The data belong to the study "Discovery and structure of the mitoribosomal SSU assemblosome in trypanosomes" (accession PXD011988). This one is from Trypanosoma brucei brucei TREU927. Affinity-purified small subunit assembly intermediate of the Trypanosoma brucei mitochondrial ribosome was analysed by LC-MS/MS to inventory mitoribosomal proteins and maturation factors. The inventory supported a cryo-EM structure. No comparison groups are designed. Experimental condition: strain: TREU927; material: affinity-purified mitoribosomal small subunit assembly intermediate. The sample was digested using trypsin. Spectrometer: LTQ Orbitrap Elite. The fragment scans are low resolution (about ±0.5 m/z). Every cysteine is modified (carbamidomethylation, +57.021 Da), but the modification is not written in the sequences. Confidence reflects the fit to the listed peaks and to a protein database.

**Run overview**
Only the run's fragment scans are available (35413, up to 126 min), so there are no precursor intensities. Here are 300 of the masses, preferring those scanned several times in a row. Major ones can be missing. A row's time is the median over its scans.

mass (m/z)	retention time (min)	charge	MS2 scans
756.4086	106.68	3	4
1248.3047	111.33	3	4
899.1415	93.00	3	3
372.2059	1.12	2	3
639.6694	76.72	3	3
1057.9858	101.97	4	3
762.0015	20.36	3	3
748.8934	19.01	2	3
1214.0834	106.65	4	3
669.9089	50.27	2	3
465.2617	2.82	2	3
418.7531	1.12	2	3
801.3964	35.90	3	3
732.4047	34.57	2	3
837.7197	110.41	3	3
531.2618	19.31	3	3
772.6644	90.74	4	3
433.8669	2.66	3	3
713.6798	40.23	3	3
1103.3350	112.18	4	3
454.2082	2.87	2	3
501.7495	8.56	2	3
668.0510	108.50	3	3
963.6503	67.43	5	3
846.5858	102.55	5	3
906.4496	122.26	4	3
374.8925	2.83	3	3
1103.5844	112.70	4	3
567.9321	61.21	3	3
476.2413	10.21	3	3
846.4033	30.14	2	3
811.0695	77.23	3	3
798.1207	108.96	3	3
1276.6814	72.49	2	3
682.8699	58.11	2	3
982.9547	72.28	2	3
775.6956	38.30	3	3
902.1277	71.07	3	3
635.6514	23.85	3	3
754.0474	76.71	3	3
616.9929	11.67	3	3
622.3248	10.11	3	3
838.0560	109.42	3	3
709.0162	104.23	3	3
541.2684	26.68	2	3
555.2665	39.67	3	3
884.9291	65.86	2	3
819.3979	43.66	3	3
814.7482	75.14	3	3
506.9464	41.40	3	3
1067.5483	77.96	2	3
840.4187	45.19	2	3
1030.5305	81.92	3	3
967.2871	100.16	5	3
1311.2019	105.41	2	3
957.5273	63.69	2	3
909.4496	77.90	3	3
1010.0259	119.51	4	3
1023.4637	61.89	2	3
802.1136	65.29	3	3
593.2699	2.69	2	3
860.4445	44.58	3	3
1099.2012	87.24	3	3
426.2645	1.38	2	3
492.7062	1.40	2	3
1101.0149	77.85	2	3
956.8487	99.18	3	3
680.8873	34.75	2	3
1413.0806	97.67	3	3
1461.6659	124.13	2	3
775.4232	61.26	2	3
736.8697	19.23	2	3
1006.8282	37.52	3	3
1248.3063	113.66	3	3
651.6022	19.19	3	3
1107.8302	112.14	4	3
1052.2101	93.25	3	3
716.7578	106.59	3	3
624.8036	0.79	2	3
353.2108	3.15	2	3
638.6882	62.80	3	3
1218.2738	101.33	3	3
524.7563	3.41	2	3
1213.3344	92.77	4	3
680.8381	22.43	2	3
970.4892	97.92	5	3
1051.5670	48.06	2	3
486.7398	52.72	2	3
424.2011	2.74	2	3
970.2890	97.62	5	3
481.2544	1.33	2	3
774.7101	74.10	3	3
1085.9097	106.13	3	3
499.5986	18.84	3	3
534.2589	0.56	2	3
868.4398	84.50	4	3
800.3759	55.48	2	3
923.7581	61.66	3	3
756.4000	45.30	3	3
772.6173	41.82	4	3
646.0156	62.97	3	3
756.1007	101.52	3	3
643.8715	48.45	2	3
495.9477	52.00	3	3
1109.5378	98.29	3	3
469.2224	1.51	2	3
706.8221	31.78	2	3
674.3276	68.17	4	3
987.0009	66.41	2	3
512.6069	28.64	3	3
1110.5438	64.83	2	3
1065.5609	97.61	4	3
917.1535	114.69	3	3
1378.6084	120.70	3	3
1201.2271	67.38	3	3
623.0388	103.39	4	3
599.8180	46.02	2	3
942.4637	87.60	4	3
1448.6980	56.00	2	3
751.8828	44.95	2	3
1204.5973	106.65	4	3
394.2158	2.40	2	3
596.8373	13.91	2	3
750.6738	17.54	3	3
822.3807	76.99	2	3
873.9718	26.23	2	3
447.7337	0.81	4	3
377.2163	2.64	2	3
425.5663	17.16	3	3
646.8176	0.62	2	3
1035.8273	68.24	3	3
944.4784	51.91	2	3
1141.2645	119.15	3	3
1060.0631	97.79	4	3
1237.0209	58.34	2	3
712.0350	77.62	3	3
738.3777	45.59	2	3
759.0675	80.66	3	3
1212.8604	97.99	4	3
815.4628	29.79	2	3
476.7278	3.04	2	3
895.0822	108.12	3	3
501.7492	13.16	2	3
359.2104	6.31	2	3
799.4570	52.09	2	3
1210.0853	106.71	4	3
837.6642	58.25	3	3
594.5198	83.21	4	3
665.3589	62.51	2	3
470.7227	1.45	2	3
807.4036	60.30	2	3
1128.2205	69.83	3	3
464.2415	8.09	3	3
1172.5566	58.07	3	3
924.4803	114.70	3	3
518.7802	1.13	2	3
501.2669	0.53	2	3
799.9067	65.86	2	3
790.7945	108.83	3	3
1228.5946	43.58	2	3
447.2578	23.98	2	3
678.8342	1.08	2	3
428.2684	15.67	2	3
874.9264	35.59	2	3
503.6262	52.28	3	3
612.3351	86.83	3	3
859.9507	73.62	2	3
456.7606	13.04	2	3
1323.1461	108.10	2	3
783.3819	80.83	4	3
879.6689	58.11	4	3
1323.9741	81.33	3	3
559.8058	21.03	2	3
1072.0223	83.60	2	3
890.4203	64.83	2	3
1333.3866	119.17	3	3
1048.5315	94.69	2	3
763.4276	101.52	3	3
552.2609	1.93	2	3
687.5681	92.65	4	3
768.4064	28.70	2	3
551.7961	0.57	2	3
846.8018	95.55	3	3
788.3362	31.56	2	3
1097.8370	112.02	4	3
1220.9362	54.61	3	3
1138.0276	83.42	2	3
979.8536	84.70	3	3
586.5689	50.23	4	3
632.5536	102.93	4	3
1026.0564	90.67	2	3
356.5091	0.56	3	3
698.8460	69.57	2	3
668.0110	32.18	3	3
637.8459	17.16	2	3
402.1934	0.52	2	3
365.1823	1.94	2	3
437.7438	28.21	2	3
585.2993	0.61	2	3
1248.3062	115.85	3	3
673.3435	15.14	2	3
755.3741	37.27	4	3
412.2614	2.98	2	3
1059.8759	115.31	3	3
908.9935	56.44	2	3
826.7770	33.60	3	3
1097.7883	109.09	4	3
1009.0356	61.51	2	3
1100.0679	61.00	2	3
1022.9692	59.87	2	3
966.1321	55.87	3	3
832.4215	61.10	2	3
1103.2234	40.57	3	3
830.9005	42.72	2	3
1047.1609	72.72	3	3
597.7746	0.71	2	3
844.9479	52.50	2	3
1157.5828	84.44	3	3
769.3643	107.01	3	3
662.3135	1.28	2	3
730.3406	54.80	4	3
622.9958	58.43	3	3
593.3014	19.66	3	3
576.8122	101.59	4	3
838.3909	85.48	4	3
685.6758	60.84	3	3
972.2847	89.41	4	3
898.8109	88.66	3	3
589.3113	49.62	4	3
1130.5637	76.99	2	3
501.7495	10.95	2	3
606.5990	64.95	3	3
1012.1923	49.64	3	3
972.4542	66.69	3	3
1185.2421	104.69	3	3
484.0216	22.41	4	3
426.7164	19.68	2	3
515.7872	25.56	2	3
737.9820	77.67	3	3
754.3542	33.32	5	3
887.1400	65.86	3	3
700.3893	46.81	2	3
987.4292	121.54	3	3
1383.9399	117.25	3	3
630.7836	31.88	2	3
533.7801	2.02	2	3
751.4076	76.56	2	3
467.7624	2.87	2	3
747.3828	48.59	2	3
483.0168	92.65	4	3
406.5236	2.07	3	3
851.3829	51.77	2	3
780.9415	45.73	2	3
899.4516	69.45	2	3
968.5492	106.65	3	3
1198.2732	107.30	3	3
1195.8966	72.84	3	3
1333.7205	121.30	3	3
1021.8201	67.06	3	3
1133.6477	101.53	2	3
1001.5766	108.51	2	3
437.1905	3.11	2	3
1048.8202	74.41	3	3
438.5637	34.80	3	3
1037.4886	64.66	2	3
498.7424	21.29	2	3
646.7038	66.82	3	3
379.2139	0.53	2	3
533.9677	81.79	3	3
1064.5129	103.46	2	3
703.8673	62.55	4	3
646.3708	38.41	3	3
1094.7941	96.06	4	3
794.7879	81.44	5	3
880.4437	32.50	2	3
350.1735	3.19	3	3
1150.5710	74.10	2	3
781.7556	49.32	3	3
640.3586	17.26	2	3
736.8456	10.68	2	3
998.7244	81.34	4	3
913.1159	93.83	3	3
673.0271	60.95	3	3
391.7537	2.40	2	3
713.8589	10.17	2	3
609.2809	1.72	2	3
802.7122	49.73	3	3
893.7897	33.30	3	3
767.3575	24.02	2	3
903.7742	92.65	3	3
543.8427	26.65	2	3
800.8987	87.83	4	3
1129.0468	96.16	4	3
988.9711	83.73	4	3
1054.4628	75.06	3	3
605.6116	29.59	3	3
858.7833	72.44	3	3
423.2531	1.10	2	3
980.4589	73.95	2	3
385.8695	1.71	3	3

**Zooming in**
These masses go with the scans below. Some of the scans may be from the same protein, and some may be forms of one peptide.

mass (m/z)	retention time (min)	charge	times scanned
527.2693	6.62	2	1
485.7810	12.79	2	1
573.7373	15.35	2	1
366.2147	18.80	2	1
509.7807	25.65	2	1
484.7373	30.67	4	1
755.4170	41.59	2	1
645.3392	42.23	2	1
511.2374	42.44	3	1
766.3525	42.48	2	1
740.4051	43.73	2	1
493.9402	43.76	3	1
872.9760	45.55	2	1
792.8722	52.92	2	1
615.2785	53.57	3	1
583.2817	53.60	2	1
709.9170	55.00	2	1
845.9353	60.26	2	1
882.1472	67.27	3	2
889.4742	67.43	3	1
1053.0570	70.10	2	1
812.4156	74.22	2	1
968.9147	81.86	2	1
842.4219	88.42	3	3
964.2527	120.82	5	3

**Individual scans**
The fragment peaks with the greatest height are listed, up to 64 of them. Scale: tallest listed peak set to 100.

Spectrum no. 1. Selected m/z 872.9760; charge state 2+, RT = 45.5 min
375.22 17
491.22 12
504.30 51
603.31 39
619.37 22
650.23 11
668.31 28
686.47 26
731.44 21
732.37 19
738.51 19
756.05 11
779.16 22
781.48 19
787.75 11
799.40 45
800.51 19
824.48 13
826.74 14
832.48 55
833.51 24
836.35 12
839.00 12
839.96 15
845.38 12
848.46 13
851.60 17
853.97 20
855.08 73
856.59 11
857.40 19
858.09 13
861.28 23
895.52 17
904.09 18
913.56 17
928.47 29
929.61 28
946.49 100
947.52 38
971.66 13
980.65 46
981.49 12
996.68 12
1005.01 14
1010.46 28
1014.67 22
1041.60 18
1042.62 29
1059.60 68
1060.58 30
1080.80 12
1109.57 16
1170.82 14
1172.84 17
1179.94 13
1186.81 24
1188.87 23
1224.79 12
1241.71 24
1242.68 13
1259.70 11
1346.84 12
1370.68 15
Peak assignments: 375.22 is y(3) +LSR | 504.30 is y(4) +E | 603.31 is y(5) +V | 731.44 is y(6) +Q | 832.48 is y(7) +T | 946.49 is y(8) +N | 1059.60 is y(9) +L | 1172.84 is y(10) +L | 1259.70 is y(11) +S | 1346.84 is y(12) +S | 738.51 is y(13) 2+ +E | 686.47 is b(7) | 799.40 is b(8) +L | 913.56 is b(9) +N | 1014.67 is b(10) +T | 1241.71 is b(12) +QV | 1370.68 is b(13) +E | 928.47 is y(8)-H2O | 1041.60 is y(9)-H2O | 1042.62 is y(9)-NH3 | 668.31 is b(7)-H2O | 781.48 is b(8)-H2O | 895.52 is b(9)-H2O | 800.51 is b(8) isotope | 833.51 is y(7) isotope | 947.52 is y(8) isotope | 1060.58 is y(9) isotope
Sequence: AVVESSLLNTQVELSR (prob. 0.99)
From: Complex 1 LYR protein domain-containing protein (Tb10.61.1790, Q388C0)

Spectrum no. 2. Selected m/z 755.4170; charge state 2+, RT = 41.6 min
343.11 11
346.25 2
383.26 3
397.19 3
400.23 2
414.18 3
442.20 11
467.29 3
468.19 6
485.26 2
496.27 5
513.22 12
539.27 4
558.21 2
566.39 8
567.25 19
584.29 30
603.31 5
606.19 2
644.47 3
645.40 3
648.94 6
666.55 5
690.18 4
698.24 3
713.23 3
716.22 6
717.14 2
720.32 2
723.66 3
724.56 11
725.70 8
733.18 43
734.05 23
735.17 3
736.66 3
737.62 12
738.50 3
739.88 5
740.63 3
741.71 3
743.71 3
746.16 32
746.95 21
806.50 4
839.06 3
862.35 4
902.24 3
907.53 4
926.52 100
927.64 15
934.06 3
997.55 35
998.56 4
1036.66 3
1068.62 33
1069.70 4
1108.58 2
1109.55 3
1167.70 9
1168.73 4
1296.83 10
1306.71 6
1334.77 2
Peak assignments: 346.25 is y(4) | 603.31 is y(6) +EQ | 926.52 is y(9) +PLL | 997.55 is y(10) +A | 1068.62 is y(11) +A | 1167.70 is y(12) +V | 1296.83 is y(13) +E | 648.94 is y(13) 2+ | 343.11 is b(3) +NVE | 442.20 is b(4) +V | 513.22 is b(5) +A | 584.29 is b(6) +A | 907.53 is b(9) +PLL | 1036.66 is b(10) +E | 1306.71 is b(13) +QAA | 496.27 is b(5)-NH3 | 566.39 is b(6)-H2O | 567.25 is b(6)-NH3 | 414.18 is a(4) | 485.26 is a(5) | 746.16 is precursor-H2O 2+ | 927.64 is y(9) isotope | 998.56 is y(10) isotope | 1069.70 is y(11) isotope | 1168.73 is y(12) isotope
Sequence: NVEVAAPLLEQAAGK (prob. 0.99)
From: Mitochondrial RNA binding complex 1 subunit (27H14.10, Q585T1)

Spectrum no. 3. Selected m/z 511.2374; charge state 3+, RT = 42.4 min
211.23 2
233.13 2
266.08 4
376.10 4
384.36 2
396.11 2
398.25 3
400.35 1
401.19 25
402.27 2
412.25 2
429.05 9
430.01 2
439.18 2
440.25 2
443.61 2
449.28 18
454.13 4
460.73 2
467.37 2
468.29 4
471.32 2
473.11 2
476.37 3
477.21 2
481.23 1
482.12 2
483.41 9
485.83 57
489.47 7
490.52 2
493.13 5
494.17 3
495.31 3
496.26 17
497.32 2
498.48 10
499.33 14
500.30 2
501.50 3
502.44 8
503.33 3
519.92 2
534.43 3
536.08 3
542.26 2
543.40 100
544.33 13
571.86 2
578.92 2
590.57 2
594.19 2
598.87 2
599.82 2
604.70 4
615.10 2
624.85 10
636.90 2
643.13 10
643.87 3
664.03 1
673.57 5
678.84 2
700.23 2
Peak assignments: 485.83 is y(8) 2+ | 543.40 is y(9) 2+ +D | 624.85 is y(10) 2+ +Y | 673.57 is y(11) 2+ +P | 266.08 is b(3)-H2O | 429.05 is b(4)-H2O | 430.01 is b(4)-H2O isotope
Sequence: EGPYDGHWSWLGK (prob. 0.95)
From: Complex 1 LYR protein domain-containing protein (Tb10.61.1790, Q388C0)

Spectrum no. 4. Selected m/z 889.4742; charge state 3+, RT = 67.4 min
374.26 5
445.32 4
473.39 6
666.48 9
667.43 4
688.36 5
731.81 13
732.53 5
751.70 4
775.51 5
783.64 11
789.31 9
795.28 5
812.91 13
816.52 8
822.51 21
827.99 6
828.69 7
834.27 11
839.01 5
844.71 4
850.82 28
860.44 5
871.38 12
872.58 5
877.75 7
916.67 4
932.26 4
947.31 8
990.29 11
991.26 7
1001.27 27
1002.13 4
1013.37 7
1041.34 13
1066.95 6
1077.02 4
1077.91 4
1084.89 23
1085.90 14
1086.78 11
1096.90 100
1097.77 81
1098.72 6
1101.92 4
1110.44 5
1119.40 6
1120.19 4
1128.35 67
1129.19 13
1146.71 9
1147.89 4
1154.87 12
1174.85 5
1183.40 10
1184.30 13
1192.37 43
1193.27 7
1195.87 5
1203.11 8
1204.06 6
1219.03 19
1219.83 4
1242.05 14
Peak assignments: 666.48 is y(6) | 783.64 is y(15) 2+ | 834.27 is y(16) 2+ +T | 947.31 is y(18) 2+ +LL | 990.29 is y(19) 2+ +S | 1041.34 is y(20) 2+ +T | 1084.89 is y(21) 2+ +S | 1128.35 is y(22) 2+ +S | 1192.37 is y(23) 2+ +Q | 1242.05 is y(24) 2+ +V | 1001.27 is b(20) 2+ | 1154.87 is b(23) 2+ +PPL | 1219.03 is b(24) 2+ +Q | 667.43 is y(6) isotope
Sequence: ALVQSSTSLLTGGAHEVVNNPPLQLV and a sodium ion in place of a proton (+21.982 Da), position not fixed by the fragments (prob. 0.90)
From: Mitochondrial RNA binding complex 1 subunit (27H14.10, Q585T1)

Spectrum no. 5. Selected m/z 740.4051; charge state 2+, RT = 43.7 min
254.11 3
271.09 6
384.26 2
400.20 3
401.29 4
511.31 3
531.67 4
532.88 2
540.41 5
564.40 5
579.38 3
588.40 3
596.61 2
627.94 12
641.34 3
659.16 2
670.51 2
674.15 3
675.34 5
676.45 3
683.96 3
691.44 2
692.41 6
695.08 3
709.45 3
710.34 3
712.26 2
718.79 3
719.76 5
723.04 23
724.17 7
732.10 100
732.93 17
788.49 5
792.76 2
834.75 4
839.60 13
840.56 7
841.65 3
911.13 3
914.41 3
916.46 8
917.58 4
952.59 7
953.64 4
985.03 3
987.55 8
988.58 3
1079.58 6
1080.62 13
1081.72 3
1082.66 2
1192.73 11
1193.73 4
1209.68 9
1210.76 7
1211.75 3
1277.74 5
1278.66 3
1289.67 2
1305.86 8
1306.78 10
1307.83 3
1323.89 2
Peak assignments: 401.29 is y(3) +LIR | 564.40 is y(4) +Y | 692.41 is y(5) +Q | 839.60 is y(6) +F | 952.59 is y(7) +L | 1080.62 is y(8) +Q | 1209.68 is y(9) +E | 271.09 is b(2) +NR | 400.20 is b(3) +E | 641.34 is b(5) +QL | 788.49 is b(6) +F | 916.46 is b(7) +Q | 1079.58 is b(8) +Y | 1192.73 is b(9) +L | 1305.86 is b(10) +I | 384.26 is y(3)-NH3 | 254.11 is b(2)-NH3 | 511.31 is b(4)-NH3 | 1277.74 is a(10) | 840.56 is y(6) isotope | 917.58 is b(7) isotope | 953.64 is y(7) isotope | 1081.72 is y(8) isotope | 1193.73 is b(9) isotope | 1210.76 is y(9) isotope
Sequence: NREQLFQYLIR (prob. 0.99)
From: Complex 1 LYR protein domain-containing protein (Tb10.61.1790, Q388C0)

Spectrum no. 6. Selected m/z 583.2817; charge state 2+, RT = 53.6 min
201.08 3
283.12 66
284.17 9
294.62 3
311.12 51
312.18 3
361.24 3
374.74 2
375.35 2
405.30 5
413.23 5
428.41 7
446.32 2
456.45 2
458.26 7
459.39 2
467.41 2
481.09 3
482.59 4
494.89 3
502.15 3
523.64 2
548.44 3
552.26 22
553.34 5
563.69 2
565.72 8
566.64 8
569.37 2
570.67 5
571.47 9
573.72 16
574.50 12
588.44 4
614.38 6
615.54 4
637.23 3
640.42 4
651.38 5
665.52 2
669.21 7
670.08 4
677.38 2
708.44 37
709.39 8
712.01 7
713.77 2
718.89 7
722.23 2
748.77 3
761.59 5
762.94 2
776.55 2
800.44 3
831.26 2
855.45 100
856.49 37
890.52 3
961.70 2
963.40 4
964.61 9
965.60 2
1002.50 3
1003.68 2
Peak assignments: 405.30 is y(3) +EEK | 552.26 is y(4) +F | 651.38 is y(5) +V | 708.44 is y(6) +G | 855.45 is y(7) +F | 1002.50 is y(8) +F | 311.12 is b(2) +YF | 458.26 is b(3) +F | 614.38 is b(5) +GV | 890.52 is b(7) +FE | 283.12 is a(2) | 459.39 is b(3) isotope | 553.34 is y(4) isotope | 709.39 is y(6) isotope | 856.49 is y(7) isotope | 1003.68 is y(8) isotope
Sequence: YFFGVFEEK (prob. 0.99)
From: Mitochondrial RNA binding complex 1 subunit (27H14.10, Q585T1)

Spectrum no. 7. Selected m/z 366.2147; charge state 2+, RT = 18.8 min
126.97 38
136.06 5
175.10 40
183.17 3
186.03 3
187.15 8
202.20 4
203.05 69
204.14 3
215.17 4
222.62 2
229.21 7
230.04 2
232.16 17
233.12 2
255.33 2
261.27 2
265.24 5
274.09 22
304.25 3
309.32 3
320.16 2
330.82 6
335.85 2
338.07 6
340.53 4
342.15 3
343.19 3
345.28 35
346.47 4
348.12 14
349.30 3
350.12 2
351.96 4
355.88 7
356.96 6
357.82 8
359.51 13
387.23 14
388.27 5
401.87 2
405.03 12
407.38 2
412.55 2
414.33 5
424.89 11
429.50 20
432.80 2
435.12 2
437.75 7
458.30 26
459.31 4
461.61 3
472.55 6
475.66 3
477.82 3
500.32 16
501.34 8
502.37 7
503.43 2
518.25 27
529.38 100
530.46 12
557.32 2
Peak assignments: 345.28 is y(3) +AVR | 458.30 is y(4) +L | 529.38 is y(5) +A | 203.05 is b(2) +AM | 387.23 is b(4) +AL | 557.32 is b(6) +AV | 175.10 is y(1) or a(2) | 274.09 is b(3) or y(2) | 388.27 is b(4) isotope | 459.31 is y(4) isotope | 530.46 is y(5) isotope
Sequence: AMALAVR (prob. 0.50); or AAMLAVR (prob. 0.15)
Two adjacent residues could be the other way round.

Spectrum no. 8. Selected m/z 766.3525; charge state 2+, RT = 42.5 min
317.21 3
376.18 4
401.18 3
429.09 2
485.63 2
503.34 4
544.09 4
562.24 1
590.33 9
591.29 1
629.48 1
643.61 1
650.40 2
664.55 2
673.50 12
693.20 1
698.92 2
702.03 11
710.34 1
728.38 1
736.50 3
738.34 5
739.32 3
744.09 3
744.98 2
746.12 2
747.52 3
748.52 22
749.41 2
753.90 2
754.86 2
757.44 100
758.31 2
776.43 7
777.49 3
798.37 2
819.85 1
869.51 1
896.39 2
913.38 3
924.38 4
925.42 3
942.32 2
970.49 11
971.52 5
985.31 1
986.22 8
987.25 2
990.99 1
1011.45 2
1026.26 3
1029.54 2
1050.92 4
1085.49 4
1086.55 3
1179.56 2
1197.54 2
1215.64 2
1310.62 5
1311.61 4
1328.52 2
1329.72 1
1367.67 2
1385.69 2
Peak assignments: 317.21 is y(3) +LGK | 503.34 is y(4) +W | 590.33 is y(5) +S | 776.43 is y(6) +W | 913.38 is y(7) +H | 970.49 is y(8) +G | 1085.49 is y(9) +D | 673.50 is y(11) 2+ +PY | 702.03 is y(12) 2+ +G | 1029.54 is b(9) | 429.09 is b(4)-H2O | 544.09 is b(5)-H2O | 738.34 is b(7)-H2O | 924.38 is b(8)-H2O | 1197.54 is b(10)-H2O | 1310.62 is b(11)-H2O | 757.44 is precursor-H2O 2+ | 591.29 is y(5) isotope | 739.32 is b(7)-H2O isotope | 777.49 is y(6) isotope | 925.42 is b(8)-H2O isotope | 971.52 is y(8) isotope | 1086.55 is y(9) isotope | 1311.61 is b(11)-H2O isotope
Sequence: EGPYDGHWSWLGK (prob. 0.99)
From: Complex 1 LYR protein domain-containing protein (Tb10.61.1790, Q388C0)

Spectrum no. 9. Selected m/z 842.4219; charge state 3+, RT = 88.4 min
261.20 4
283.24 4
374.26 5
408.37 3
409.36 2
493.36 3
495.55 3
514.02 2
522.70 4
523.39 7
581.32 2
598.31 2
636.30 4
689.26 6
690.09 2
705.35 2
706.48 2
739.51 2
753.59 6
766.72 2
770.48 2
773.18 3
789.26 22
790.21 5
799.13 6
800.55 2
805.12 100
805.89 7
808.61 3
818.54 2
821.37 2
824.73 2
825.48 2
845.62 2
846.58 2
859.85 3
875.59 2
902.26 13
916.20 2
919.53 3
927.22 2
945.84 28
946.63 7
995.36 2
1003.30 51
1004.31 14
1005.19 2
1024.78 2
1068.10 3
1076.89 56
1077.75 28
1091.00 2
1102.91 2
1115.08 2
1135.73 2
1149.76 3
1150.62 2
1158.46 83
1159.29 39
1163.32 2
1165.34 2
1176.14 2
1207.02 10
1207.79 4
Peak assignments: 770.48 is y(6) | 789.26 is y(12) 2+ | 845.62 is y(13) 2+ +I | 902.26 is y(14) 2+ +I | 945.84 is y(15) 2+ +S | 1003.30 is y(16) 2+ +D | 1076.89 is y(17) 2+ +F | 1158.46 is y(18) 2+ +Y | 1207.02 is y(19) 2+ +P | 805.12 is y(19) 3+ | 374.26 is b(3) +LPY | 636.30 is b(5) +FD | 1176.14 is b(19) 2+ | 705.35 is b(6)-H2O
Sequence: LPYFDSIIAEWEQYVNRPER (prob. 0.99)
From: Complex 1 LYR protein domain-containing protein (Tb10.61.1790, Q388C0)

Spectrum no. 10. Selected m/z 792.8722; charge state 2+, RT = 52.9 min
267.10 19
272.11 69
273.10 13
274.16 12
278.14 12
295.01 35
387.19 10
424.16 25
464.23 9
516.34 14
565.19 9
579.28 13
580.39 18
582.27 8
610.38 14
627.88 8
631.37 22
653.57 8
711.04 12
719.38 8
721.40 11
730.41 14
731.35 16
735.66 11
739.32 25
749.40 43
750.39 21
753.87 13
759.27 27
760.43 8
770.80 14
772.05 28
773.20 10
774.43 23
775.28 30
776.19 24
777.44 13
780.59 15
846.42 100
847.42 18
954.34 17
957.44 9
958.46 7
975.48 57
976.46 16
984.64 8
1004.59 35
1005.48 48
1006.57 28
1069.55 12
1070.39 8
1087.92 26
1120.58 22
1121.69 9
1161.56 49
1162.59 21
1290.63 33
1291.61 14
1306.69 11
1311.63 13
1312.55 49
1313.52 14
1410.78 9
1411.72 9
Peak assignments: 274.16 is y(2) +VR | 387.19 is y(3) +L | 516.34 is y(4) +E | 631.37 is y(5) +D | 759.27 is y(6) +Q | 846.42 is y(7) +S | 975.48 is y(8) +E | 1161.56 is y(9) +W | 1290.63 is y(10) +E | 719.38 is y(11) 2+ +F | 295.01 is b(2) +FF | 424.16 is b(3) +E | 610.38 is b(4) +W | 739.32 is b(5) +E | 954.34 is b(7) +SQ | 1069.55 is b(8) +D | 1311.63 is b(10) +EL | 957.44 is y(8)-H2O | 721.40 is b(5)-H2O | 267.10 is a(2) | 582.27 is a(4) | 760.43 is y(6) isotope | 847.42 is y(7) isotope | 976.46 is y(8) isotope | 1070.39 is b(8) isotope | 1162.59 is y(9) isotope | 1291.61 is y(10) isotope
Sequence: FFEWESQDELVR (prob. 0.99)
From: Complex 1 LYR protein domain-containing protein (Tb10.61.1790, Q388C0)

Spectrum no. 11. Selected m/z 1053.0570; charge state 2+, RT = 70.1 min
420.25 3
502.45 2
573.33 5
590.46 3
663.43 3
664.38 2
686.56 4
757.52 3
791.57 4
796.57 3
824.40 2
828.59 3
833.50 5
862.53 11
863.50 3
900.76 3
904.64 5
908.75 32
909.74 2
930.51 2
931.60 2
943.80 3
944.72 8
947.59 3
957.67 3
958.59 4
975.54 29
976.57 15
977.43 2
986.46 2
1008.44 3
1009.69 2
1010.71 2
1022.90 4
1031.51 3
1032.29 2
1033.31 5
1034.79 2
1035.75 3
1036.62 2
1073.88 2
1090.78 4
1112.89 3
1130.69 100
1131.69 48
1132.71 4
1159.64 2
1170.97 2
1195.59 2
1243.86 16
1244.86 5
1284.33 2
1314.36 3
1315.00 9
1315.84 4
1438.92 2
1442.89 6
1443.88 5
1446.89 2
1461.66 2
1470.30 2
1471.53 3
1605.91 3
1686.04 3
Peak assignments: 420.25 is y(4) | 590.46 is y(6) +AV | 833.50 is y(8) +QD | 1130.69 is y(11) +PSL | 1243.86 is y(12) +L | 1315.00 is y(13) +A | 1442.89 is y(14) +Q | 1605.91 is y(15) +Y | 908.75 is y(17) 2+ +PL | 663.43 is b(6) | 791.57 is b(7) +Q | 862.53 is b(8) +A | 975.54 is b(9) +L | 1159.64 is b(11) +PS | 1686.04 is b(16) | 502.45 is y(5)-NH3 | 573.33 is y(6)-NH3 | 957.67 is b(9)-H2O | 958.59 is b(9)-NH3 | 947.59 is a(9) | 863.50 is b(8) isotope | 976.57 is b(9) isotope | 1131.69 is y(11) isotope | 1315.84 is y(13) isotope | 1443.88 is y(14) isotope
Sequence: AFAPLYQALPSLQDAVSASR (prob. 0.99)
From: Uncharacterized protein (Tb10.389.0590, Q388V3)

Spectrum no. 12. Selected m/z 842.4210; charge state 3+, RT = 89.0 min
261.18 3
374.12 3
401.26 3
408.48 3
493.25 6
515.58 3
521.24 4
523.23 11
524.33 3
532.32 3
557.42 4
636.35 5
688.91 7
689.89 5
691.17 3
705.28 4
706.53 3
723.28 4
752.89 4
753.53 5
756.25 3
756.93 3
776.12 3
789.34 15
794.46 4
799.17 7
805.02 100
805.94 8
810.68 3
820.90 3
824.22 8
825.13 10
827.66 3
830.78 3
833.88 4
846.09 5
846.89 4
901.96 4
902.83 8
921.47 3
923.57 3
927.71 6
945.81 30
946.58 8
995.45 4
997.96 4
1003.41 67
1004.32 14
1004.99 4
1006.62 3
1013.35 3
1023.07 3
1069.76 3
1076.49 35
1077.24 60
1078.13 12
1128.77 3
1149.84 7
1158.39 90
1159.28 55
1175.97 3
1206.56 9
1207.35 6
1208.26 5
The same precursor as scan 9. Recurring here: that scan's y(12) 2+, y(14) 2+, y(15) 2+, y(16) 2+, y(17) 2+, y(18) 2+, y(19) 2+ and y(19) 3+.
Peak assignments: 401.26 is y(3) +PER | 557.42 is y(4) +R | 688.91 is y(10) 2+ | 789.34 is y(12) 2+ +AE | 901.96 is y(14) 2+ +II | 945.81 is y(15) 2+ +S | 1003.41 is y(16) 2+ +D | 1076.49 is y(17) 2+ +F | 1158.39 is y(18) 2+ +Y | 1206.56 is y(19) 2+ +P | 805.02 is y(19) 3+ | 374.12 is b(3) +LPY | 521.24 is b(4) +F | 636.35 is b(5) +D | 723.28 is b(6) +S | 705.28 is b(6)-H2O
Sequence: LPYFDSIIAEWEQYVNRPER (prob. 0.99)
From: Complex 1 LYR protein domain-containing protein (Tb10.61.1790, Q388C0)

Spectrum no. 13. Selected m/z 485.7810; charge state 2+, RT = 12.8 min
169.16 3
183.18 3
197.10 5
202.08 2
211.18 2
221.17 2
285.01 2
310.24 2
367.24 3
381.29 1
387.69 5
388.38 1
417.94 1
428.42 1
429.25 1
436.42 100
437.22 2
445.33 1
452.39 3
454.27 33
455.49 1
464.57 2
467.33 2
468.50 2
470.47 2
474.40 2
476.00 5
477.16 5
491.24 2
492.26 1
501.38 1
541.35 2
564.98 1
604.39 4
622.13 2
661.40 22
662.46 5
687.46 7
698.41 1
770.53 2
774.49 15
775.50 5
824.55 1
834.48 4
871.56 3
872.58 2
Peak assignments: 491.24 is y(4) | 604.39 is y(5) +I | 661.40 is y(6) +G | 774.49 is y(7) +I | 387.69 is y(7) 2+ | 871.56 is y(8) +P | 436.42 is y(8) 2+ | 197.10 is b(2) +VP | 310.24 is b(3) +I | 367.24 is b(4) +G | 169.16 is a(2) | 452.39 is a(5) | 662.46 is y(6) isotope | 775.50 is y(7) isotope | 872.58 is y(8) isotope
Sequence: VPIGISQEK (prob. 0.99)
From: Complex 1 LYR protein domain-containing protein (Tb10.61.1790, Q388C0)

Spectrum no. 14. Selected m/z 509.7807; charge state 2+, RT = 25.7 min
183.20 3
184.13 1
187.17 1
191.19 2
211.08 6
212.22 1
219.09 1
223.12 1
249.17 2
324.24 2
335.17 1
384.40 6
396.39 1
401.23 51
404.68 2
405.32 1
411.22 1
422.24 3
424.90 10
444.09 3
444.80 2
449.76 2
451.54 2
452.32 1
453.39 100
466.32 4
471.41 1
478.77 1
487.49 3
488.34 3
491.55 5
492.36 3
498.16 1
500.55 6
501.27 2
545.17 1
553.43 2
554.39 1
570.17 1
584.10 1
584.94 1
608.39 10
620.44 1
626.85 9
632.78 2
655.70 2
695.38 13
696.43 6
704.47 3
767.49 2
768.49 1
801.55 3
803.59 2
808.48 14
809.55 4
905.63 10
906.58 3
Peak assignments: 422.24 is y(4) | 608.39 is y(5) +W | 695.38 is y(6) +S | 808.48 is y(7) +I | 905.63 is y(8) +P | 453.39 is y(8) 2+ | 211.08 is b(2) +IP | 324.24 is b(3) +I | 767.49 is b(7)-H2O | 183.20 is a(2) | 696.43 is y(6) isotope | 768.49 is b(7)-H2O isotope | 809.55 is y(7) isotope | 906.58 is y(8) isotope
Sequence: IPISWSTSK (prob. 0.99)
From: Complex 1 LYR protein domain-containing protein (Tb10.61.1790, Q388C0)

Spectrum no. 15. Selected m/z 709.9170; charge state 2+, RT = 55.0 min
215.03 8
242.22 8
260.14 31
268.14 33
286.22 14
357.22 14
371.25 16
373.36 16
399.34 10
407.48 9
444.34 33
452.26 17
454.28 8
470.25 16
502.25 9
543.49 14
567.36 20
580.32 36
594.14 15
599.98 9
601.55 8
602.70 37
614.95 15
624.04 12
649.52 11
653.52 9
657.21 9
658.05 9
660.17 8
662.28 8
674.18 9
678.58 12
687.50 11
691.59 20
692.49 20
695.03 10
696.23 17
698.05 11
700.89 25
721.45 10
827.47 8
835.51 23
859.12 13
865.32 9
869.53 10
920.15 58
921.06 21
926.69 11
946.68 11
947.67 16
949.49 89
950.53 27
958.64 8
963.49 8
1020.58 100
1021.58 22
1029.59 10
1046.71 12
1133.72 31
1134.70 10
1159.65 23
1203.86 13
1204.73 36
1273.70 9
Peak assignments: 260.14 is y(2) +LK | 373.36 is y(3) +I | 444.34 is y(4) +A | 543.49 is y(5) +V | 835.51 is y(7) +EY | 949.49 is y(8) +N | 1020.58 is y(9) +A | 1133.72 is y(10) +L | 1204.73 is y(11) +A | 602.70 is y(11) 2+ | 653.52 is y(12) 2+ +T | 215.03 is b(2) +LT | 286.22 is b(3) +A | 399.34 is b(4) +L | 470.25 is b(5) +A | 1046.71 is b(10) | 1159.65 is b(11) +I | 242.22 is y(2)-H2O | 268.14 is b(3)-H2O | 452.26 is b(5)-H2O | 1029.59 is b(10)-NH3 | 371.25 is a(4) | 567.36 is b(6)-NH3 or y(10) 2+ | 700.89 is precursor-H2O 2+ | 950.53 is y(8) isotope | 1021.58 is y(9) isotope | 1134.70 is y(10) isotope
Sequence: LTALANEYVAILK (prob. 0.99)
From: Mitochondrial RNA binding complex 1 subunit (27H14.10, Q585T1)

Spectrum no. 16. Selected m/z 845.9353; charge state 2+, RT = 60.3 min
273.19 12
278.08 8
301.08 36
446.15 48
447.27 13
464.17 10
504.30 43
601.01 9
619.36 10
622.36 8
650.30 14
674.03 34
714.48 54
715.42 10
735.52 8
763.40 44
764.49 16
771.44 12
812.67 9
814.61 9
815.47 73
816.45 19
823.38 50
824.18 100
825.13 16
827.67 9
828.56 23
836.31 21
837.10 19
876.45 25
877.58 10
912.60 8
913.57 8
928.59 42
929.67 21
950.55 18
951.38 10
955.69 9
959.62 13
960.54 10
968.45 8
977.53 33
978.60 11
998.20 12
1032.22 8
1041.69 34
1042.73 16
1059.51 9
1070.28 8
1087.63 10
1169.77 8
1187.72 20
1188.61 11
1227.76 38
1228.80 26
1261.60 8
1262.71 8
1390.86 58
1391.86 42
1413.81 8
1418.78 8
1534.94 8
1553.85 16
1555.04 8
Peak assignments: 278.08 is y(2) +MK | 504.30 is y(4) +PE | 714.48 is y(6) +PL | 815.47 is y(7) +T | 928.59 is y(8) +L | 1041.69 is y(9) +L | 1227.76 is y(10) +W | 1390.86 is y(11) +Y | 1553.85 is y(12) +Y | 301.08 is b(2) +HY | 464.17 is b(3) +Y | 650.30 is b(4) +W | 763.40 is b(5) +L | 876.45 is b(6) +L | 977.53 is b(7) +T | 1187.72 is b(9) +PL | 1413.81 is b(11) +PE | 446.15 is b(3)-H2O | 959.62 is b(7)-H2O | 1169.77 is b(9)-H2O | 273.19 is a(2) | 622.36 is a(4) | 447.27 is b(3)-H2O isotope | 715.42 is y(6) isotope | 764.49 is b(5) isotope | 816.45 is y(7) isotope | 877.58 is b(6) isotope | 929.67 is y(8) isotope | 960.54 is b(7)-H2O isotope | 978.60 is b(7) isotope | 1042.73 is y(9) isotope | 1188.61 is b(9) isotope | 1228.80 is y(10) isotope | 1391.86 is y(11) isotope | 1555.04 is y(12) isotope
Sequence: HYYWLLTPLPEMK (prob. 0.99)
From: Complex 1 LYR protein domain-containing protein (Tb10.61.1790, Q388C0)

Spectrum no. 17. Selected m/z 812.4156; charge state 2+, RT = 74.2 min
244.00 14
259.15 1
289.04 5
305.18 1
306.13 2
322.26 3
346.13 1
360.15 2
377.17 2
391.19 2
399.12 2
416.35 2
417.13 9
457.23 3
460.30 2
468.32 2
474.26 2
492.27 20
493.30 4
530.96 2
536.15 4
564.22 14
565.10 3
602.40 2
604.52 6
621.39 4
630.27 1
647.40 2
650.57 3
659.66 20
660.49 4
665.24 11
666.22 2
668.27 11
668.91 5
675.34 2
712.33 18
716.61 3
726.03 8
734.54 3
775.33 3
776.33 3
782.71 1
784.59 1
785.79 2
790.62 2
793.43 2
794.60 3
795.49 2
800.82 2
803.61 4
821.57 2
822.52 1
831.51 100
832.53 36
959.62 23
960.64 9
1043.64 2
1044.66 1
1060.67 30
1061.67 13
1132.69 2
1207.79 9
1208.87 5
Peak assignments: 322.26 is y(2) +FR | 492.27 is y(4) +GI | 621.39 is y(5) +E | 734.54 is y(6) +L | 831.51 is y(7) +P | 959.62 is y(8) +K | 1060.67 is y(9) +T | 1207.79 is y(10) +F | 668.27 is y(11) 2+ +Q | 726.03 is y(12) 2+ +D | 289.04 is b(2) +(ac)-MD | 417.13 is b(3) +Q | 564.22 is b(4) +F | 665.24 is b(5) +T | 1132.69 is b(9) | 659.66 is y(11)-H2O 2+ | 647.40 is b(5)-H2O | 775.33 is b(6)-H2O | 536.15 is a(4) | 803.61 is precursor-H2O 2+ | 493.30 is y(4) isotope | 565.10 is b(4) isotope | 666.22 is b(5) isotope | 832.53 is y(7) isotope | 960.64 is y(8) isotope | 1061.67 is y(9) isotope | 1208.87 is y(10) isotope
Sequence: (ac)-MDQFTKPLEGIFR (prob. 0.99)
From: Uncharacterized protein (Tb10.389.0590, Q388V3)

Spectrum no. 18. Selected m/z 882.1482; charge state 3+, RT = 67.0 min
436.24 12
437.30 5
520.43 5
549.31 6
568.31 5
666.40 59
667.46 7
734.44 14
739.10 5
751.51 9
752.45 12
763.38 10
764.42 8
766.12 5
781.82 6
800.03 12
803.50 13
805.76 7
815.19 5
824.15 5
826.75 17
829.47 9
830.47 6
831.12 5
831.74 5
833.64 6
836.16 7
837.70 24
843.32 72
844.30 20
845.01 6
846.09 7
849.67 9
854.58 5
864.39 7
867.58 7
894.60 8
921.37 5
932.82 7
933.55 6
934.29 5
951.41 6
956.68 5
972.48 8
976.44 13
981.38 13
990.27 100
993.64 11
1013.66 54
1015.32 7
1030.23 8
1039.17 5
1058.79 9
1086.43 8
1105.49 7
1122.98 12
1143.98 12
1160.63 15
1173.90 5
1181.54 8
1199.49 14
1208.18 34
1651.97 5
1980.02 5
Relative to scan 4, the neutral mass is about 21.98 Da lighter. Recurring here: that scan's y(6). Shifted by that mass, divided by the ion's charge: that scan's b(20) 2+ to 990.27, b(23) 2+ to 1143.98, y(23) 2+ to 1181.54.
Peak assignments: 666.40 is y(6) | 894.60 is y(8) +NN | 993.64 is y(9) +V | 1181.54 is y(23) 2+ | 1651.97 is b(17) | 826.75 is b(17) 2+ | 990.27 is b(20) 2+ +VNN | 1143.98 is b(23) 2+ +PPL | 976.44 is y(9)-NH3 | 568.31 is b(6)-H2O | 763.38 is y(7)-NH3 or y(15)-H2O 2+ | 981.38 is b(20)-H2O 2+ or b(20)-NH3 2+ | 667.46 is y(6) isotope
Sequence: ALVQSSTSLLTGGAHEVVNNPPLQLV (prob. 0.90)
From: Mitochondrial RNA binding complex 1 subunit (27H14.10, Q585T1)

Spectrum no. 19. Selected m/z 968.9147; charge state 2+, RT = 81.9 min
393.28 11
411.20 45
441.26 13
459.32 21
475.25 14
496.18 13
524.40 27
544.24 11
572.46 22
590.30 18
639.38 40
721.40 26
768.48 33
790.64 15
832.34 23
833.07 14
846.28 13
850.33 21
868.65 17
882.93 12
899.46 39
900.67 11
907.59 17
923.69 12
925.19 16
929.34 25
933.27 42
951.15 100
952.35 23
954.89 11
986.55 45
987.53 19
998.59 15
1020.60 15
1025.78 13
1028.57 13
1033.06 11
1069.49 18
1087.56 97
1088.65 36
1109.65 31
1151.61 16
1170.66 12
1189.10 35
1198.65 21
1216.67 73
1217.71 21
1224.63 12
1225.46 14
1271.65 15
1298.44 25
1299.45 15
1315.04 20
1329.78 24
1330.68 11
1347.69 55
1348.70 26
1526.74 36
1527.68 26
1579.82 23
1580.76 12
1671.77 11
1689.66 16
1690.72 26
Peak assignments: 411.20 is y(3) +YTK | 524.40 is y(4) +L | 639.38 is y(5) +D | 768.48 is y(6) +E | 899.46 is y(7) +M | 986.55 is y(8) +S | 1087.56 is y(9) +T | 1216.67 is y(10) +E | 1347.69 is y(11) +M | 1579.82 is y(13) +TM | 790.64 is y(13) 2+ | 459.32 is b(4) | 590.30 is b(5) +M | 721.40 is b(6) +M | 850.33 is b(7) +E | 1298.44 is b(11) | 1526.74 is b(13) +DL | 1689.66 is b(14) +Y | 393.28 is y(3)-H2O | 1198.65 is y(10)-H2O | 441.26 is b(4)-H2O | 832.34 is b(7)-H2O | 1151.61 is b(10)-H2O | 1671.77 is b(14)-H2O | 987.53 is y(8) isotope | 1088.65 is y(9) isotope | 1217.71 is y(10) isotope | 1299.45 is b(11) isotope | 1348.70 is y(11) isotope | 1527.68 is b(13) isotope | 1580.76 is y(13) isotope
Sequence: DIETMMETSMEDLYTK (prob. 0.99)
From: Complex 1 LYR protein domain-containing protein (Tb10.61.1790, Q388C0)

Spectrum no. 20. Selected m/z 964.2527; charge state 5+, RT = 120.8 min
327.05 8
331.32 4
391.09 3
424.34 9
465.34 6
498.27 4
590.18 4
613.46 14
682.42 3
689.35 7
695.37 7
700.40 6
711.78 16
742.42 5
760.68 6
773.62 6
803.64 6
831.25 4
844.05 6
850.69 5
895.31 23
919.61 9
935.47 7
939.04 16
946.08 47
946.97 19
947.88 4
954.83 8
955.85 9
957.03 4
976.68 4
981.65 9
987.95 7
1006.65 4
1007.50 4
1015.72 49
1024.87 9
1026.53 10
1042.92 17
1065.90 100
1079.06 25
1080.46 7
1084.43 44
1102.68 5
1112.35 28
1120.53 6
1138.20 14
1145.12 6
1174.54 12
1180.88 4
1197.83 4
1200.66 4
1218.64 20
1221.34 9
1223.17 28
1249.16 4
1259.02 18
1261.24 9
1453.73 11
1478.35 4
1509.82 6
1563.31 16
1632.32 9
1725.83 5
Peak assignments: none made
Sequence: no peptide assigned

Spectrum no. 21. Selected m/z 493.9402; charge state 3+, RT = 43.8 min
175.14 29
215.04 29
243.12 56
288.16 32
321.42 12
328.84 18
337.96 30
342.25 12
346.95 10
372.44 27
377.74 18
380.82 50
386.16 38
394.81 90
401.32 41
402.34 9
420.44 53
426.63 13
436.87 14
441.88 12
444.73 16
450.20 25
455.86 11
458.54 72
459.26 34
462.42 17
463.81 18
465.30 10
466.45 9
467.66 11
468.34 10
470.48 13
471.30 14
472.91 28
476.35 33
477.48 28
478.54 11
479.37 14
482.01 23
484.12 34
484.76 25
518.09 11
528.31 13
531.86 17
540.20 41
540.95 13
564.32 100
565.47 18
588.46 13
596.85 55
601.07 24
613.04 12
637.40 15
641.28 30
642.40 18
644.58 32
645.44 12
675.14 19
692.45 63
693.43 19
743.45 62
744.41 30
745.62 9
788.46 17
Same neutral mass as scan 5, at another charge and at about the same time. The peaks in common include scan 5's b(5), b(6), y(3), y(4) and y(5).
Peak assignments: 175.14 is y(1) +R | 288.16 is y(2) +I | 401.32 is y(3) +L | 564.32 is y(4) +Y | 692.45 is y(5) +Q | 346.95 is y(5) 2+ | 420.44 is y(6) 2+ +F | 540.95 is y(8) 2+ +QL | 528.31 is b(4) | 641.28 is b(5) +L | 321.42 is b(5) 2+ | 788.46 is b(6) +F | 394.81 is b(6) 2+ | 458.54 is b(7) 2+ +Q | 540.20 is b(8) 2+ +Y | 596.85 is b(9) 2+ +L | 243.12 is a(2) | 402.34 is y(3) isotope | 565.47 is y(4) isotope | 693.43 is y(5) isotope
Sequence: NREQLFQYLIR (prob. 0.99)
From: Complex 1 LYR protein domain-containing protein (Tb10.61.1790, Q388C0)

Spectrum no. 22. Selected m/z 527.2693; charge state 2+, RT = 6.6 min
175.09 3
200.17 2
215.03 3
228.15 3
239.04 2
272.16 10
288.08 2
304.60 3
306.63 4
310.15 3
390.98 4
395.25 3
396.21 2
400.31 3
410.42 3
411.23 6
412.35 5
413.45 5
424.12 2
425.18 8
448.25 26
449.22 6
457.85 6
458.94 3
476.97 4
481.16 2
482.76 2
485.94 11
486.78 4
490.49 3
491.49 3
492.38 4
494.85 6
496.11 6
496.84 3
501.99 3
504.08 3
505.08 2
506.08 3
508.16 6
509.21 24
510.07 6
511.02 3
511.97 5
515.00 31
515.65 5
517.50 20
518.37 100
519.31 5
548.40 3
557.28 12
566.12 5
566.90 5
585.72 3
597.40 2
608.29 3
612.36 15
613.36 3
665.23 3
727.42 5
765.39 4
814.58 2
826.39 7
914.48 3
Peak assignments: 175.09 is y(1) +R | 272.16 is y(2) +P | 515.00 is y(4) +NE | 612.36 is y(5) +P | 727.42 is y(6) +D | 826.39 is y(7) +V | 228.15 is b(2) +QV | 310.15 is b(3)-NH3 | 425.18 is b(4)-NH3 | 765.39 is b(7)-NH3 | 200.17 is a(2) | 518.37 is precursor-H2O 2+ | 613.36 is y(5) isotope
Sequence: QVVDPNEPR (prob. 0.99)
From: Complex 1 LYR protein domain-containing protein (Tb10.61.1790, Q388C0)

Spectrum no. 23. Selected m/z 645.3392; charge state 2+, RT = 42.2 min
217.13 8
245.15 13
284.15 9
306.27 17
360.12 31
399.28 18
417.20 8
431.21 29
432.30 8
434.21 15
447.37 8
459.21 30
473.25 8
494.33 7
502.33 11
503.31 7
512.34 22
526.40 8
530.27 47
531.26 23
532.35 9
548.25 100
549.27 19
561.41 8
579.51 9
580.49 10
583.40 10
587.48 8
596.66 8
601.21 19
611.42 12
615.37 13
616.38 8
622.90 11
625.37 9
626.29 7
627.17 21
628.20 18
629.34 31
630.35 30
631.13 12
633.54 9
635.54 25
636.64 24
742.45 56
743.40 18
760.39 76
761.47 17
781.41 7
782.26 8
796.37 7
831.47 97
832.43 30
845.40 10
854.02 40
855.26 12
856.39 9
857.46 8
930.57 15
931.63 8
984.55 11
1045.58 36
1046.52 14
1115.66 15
Peak assignments: 306.27 is y(2) +MR | 434.21 is y(3) +Q | 548.25 is y(4) +N | 760.39 is y(6) +LV | 831.47 is y(7) +A | 930.57 is y(8) +V | 1045.58 is y(9) +D | 245.15 is b(2) +LM | 360.12 is b(3) +D | 459.21 is b(4) +V | 530.27 is b(5) +A | 742.45 is b(7) +LV | 984.55 is b(9) +NQ | 1115.66 is b(10) +M | 417.20 is y(3)-NH3 | 512.34 is b(5)-H2O | 625.37 is b(6)-H2O | 217.13 is a(2) | 431.21 is a(4) | 615.37 is a(6) | 549.27 is y(4) isotope | 761.47 is y(6) isotope | 832.43 is y(7) isotope | 931.63 is y(8) isotope | 1046.52 is y(9) isotope
Sequence: LMDVALVNQMR (prob. 0.99)
From: Complex 1 LYR protein domain-containing protein (Tb10.61.1790, Q388C0)

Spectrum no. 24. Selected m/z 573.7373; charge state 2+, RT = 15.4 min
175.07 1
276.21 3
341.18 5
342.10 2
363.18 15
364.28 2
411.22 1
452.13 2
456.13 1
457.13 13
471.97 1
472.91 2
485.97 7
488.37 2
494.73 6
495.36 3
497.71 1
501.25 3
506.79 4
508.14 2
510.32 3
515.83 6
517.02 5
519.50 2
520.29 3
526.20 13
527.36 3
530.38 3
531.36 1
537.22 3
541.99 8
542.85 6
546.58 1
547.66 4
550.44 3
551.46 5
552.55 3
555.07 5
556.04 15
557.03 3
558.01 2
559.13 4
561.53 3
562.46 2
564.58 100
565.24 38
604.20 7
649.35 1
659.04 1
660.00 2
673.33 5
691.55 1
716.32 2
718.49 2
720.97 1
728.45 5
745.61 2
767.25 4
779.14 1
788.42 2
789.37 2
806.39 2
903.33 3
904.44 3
Peak assignments: 276.21 is y(2) +TR | 363.18 is y(3) +S | 526.20 is y(4) +Y | 673.33 is y(5) +F | 788.42 is y(6) +D | 903.33 is y(7) +D | 341.18 is b(3)-H2O | 457.13 is b(4)-NH3 | 604.20 is b(5)-NH3 | 767.25 is b(6)-NH3 | 564.58 is precursor-H2O 2+ | 364.28 is y(3) isotope | 527.36 is y(4) isotope
Sequence: QDDDFYSTR (prob. 0.99)
From: Complex 1 LYR protein domain-containing protein (Tb10.61.1790, Q388C0)

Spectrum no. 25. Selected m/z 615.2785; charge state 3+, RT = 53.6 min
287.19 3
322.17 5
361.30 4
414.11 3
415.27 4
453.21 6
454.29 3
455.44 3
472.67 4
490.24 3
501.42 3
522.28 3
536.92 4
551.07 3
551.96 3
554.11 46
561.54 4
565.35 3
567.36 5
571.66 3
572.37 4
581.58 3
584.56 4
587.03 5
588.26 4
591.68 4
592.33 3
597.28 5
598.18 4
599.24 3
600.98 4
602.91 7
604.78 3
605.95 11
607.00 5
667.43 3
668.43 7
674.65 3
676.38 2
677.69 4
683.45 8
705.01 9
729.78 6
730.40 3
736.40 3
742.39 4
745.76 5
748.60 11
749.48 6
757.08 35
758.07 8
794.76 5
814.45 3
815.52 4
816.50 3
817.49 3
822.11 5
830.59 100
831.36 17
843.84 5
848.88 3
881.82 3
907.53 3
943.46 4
Peak assignments: 361.30 is y(2) +WR | 490.24 is y(3) +E | 676.38 is y(4) +W | 683.45 is y(9) 2+ | 757.08 is y(10) 2+ +F | 830.59 is y(11) 2+ +F | 554.11 is y(11) 3+
Sequence: ALFFCRDEEWEWR (prob. 0.99)
From: Uncharacterized protein (Tb10.389.0590, Q388V3)

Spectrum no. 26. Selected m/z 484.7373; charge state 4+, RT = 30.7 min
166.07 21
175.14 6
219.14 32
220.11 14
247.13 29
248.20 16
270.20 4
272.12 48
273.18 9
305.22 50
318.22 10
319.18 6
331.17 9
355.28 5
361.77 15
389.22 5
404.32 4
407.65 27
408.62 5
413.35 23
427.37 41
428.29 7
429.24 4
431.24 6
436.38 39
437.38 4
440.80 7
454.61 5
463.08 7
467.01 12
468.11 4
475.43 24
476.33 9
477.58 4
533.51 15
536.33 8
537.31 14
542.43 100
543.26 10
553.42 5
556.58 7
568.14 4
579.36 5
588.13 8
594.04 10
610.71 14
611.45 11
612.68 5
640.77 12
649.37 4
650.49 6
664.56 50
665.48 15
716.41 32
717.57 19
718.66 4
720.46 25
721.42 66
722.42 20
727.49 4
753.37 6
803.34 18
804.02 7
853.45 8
Peak assignments: 175.14 is y(1) +R | 331.17 is y(2) +R | 166.07 is y(2) 2+ | 305.22 is y(4) 2+ +YD | 436.38 is y(6) 2+ +FD | 542.43 is y(8) 2+ +PD | 610.71 is y(9) 2+ +H | 407.65 is y(9) 3+ | 594.04 is y(13) 3+ | 270.20 is b(2) +RL | 553.42 is b(4) +PW | 716.41 is b(5) +Y | 427.37 is b(6) 2+ +H | 664.56 is b(10) 2+ | 803.34 is b(12) 2+ +YD | 467.01 is b(7)-H2O 2+ | 533.51 is b(8) 2+ or y(8)-H2O 2+ | 717.57 is b(5) isotope
Sequence: RLPWYHPDFDYDRR (prob. 0.99)
From: Complex 1 LYR protein domain-containing protein (Tb10.61.1790, Q388C0)

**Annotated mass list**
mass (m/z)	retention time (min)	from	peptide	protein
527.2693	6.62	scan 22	QVVDPNEPR	Complex 1 LYR protein domain-containing protein (Q388C0)
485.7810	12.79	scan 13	VPIGISQEK	Complex 1 LYR protein domain-containing protein (Q388C0)
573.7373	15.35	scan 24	QDDDFYSTR	Complex 1 LYR protein domain-containing protein (Q388C0)
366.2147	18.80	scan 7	AMALAVR (uncertain)	-
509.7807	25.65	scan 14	IPISWSTSK	Complex 1 LYR protein domain-containing protein (Q388C0)
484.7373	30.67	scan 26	RLPWYHPDFDYDRR	Complex 1 LYR protein domain-containing protein (Q388C0)
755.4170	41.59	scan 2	NVEVAAPLLEQAAGK	27H14.10
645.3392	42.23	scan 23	LMDVALVNQMR	Complex 1 LYR protein domain-containing protein (Q388C0)
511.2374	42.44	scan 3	EGPYDGHWSWLGK	Complex 1 LYR protein domain-containing protein (Q388C0)
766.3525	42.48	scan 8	EGPYDGHWSWLGK	Complex 1 LYR protein domain-containing protein (Q388C0)
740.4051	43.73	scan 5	NREQLFQYLIR	Complex 1 LYR protein domain-containing protein (Q388C0)
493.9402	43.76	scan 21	NREQLFQYLIR	Complex 1 LYR protein domain-containing protein (Q388C0)
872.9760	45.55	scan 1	AVVESSLLNTQVELSR	Complex 1 LYR protein domain-containing protein (Q388C0)
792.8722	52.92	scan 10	FFEWESQDELVR	Complex 1 LYR protein domain-containing protein (Q388C0)
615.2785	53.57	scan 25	ALFFCRDEEWEWR	Uncharacterized protein (Q388V3)
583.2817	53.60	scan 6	YFFGVFEEK	27H14.10
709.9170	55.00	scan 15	LTALANEYVAILK	27H14.10
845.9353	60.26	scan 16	HYYWLLTPLPEMK	Complex 1 LYR protein domain-containing protein (Q388C0)
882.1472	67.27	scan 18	ALVQSSTSLLTGGAHEVVNNPPLQLV	27H14.10
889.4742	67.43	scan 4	ALVQSSTSLLTGGAHEVVNNPPLQLV and a sodium ion in place of a proton (+21.982 Da), position not fixed by the fragments	27H14.10
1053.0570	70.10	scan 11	AFAPLYQALPSLQDAVSASR	Uncharacterized protein (Q388V3)
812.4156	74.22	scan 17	(ac)-MDQFTKPLEGIFR	Uncharacterized protein (Q388V3)
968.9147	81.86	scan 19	DIETMMETSMEDLYTK	Complex 1 LYR protein domain-containing protein (Q388C0)
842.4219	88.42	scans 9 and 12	LPYFDSIIAEWEQYVNRPER	Complex 1 LYR protein domain-containing protein (Q388C0)
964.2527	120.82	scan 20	unknown	-

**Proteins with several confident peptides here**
- Scans 1, 3, 5, 8, 9, 10, 12, 13, 14, 16, 19, 21, 22, 23, 24 and 26: 13 peptides of Complex 1 LYR protein domain-containing protein (Tb10.61.1790, Q388C0). These scans cover residues 93-101, 210-222, 268-279, 303-315, 328-336, 403-429, 447-455, 499-507, 559-572, 595-614 and 640-666 of its 713 residues.
- Scans 2, 4, 6, 15 and 18: 4 peptides of Mitochondrial RNA binding complex 1 subunit (27H14.10, Q585T1). These scans cover residues 626-638, 647-655, 811-825 and 847-872 of its 872 residues.
- Scans 11, 17 and 25: 3 peptides of Uncharacterized protein (Tb10.389.0590, Q388V3). These scans cover residues 1-13, 23-42 and 94-106 of its 207 residues.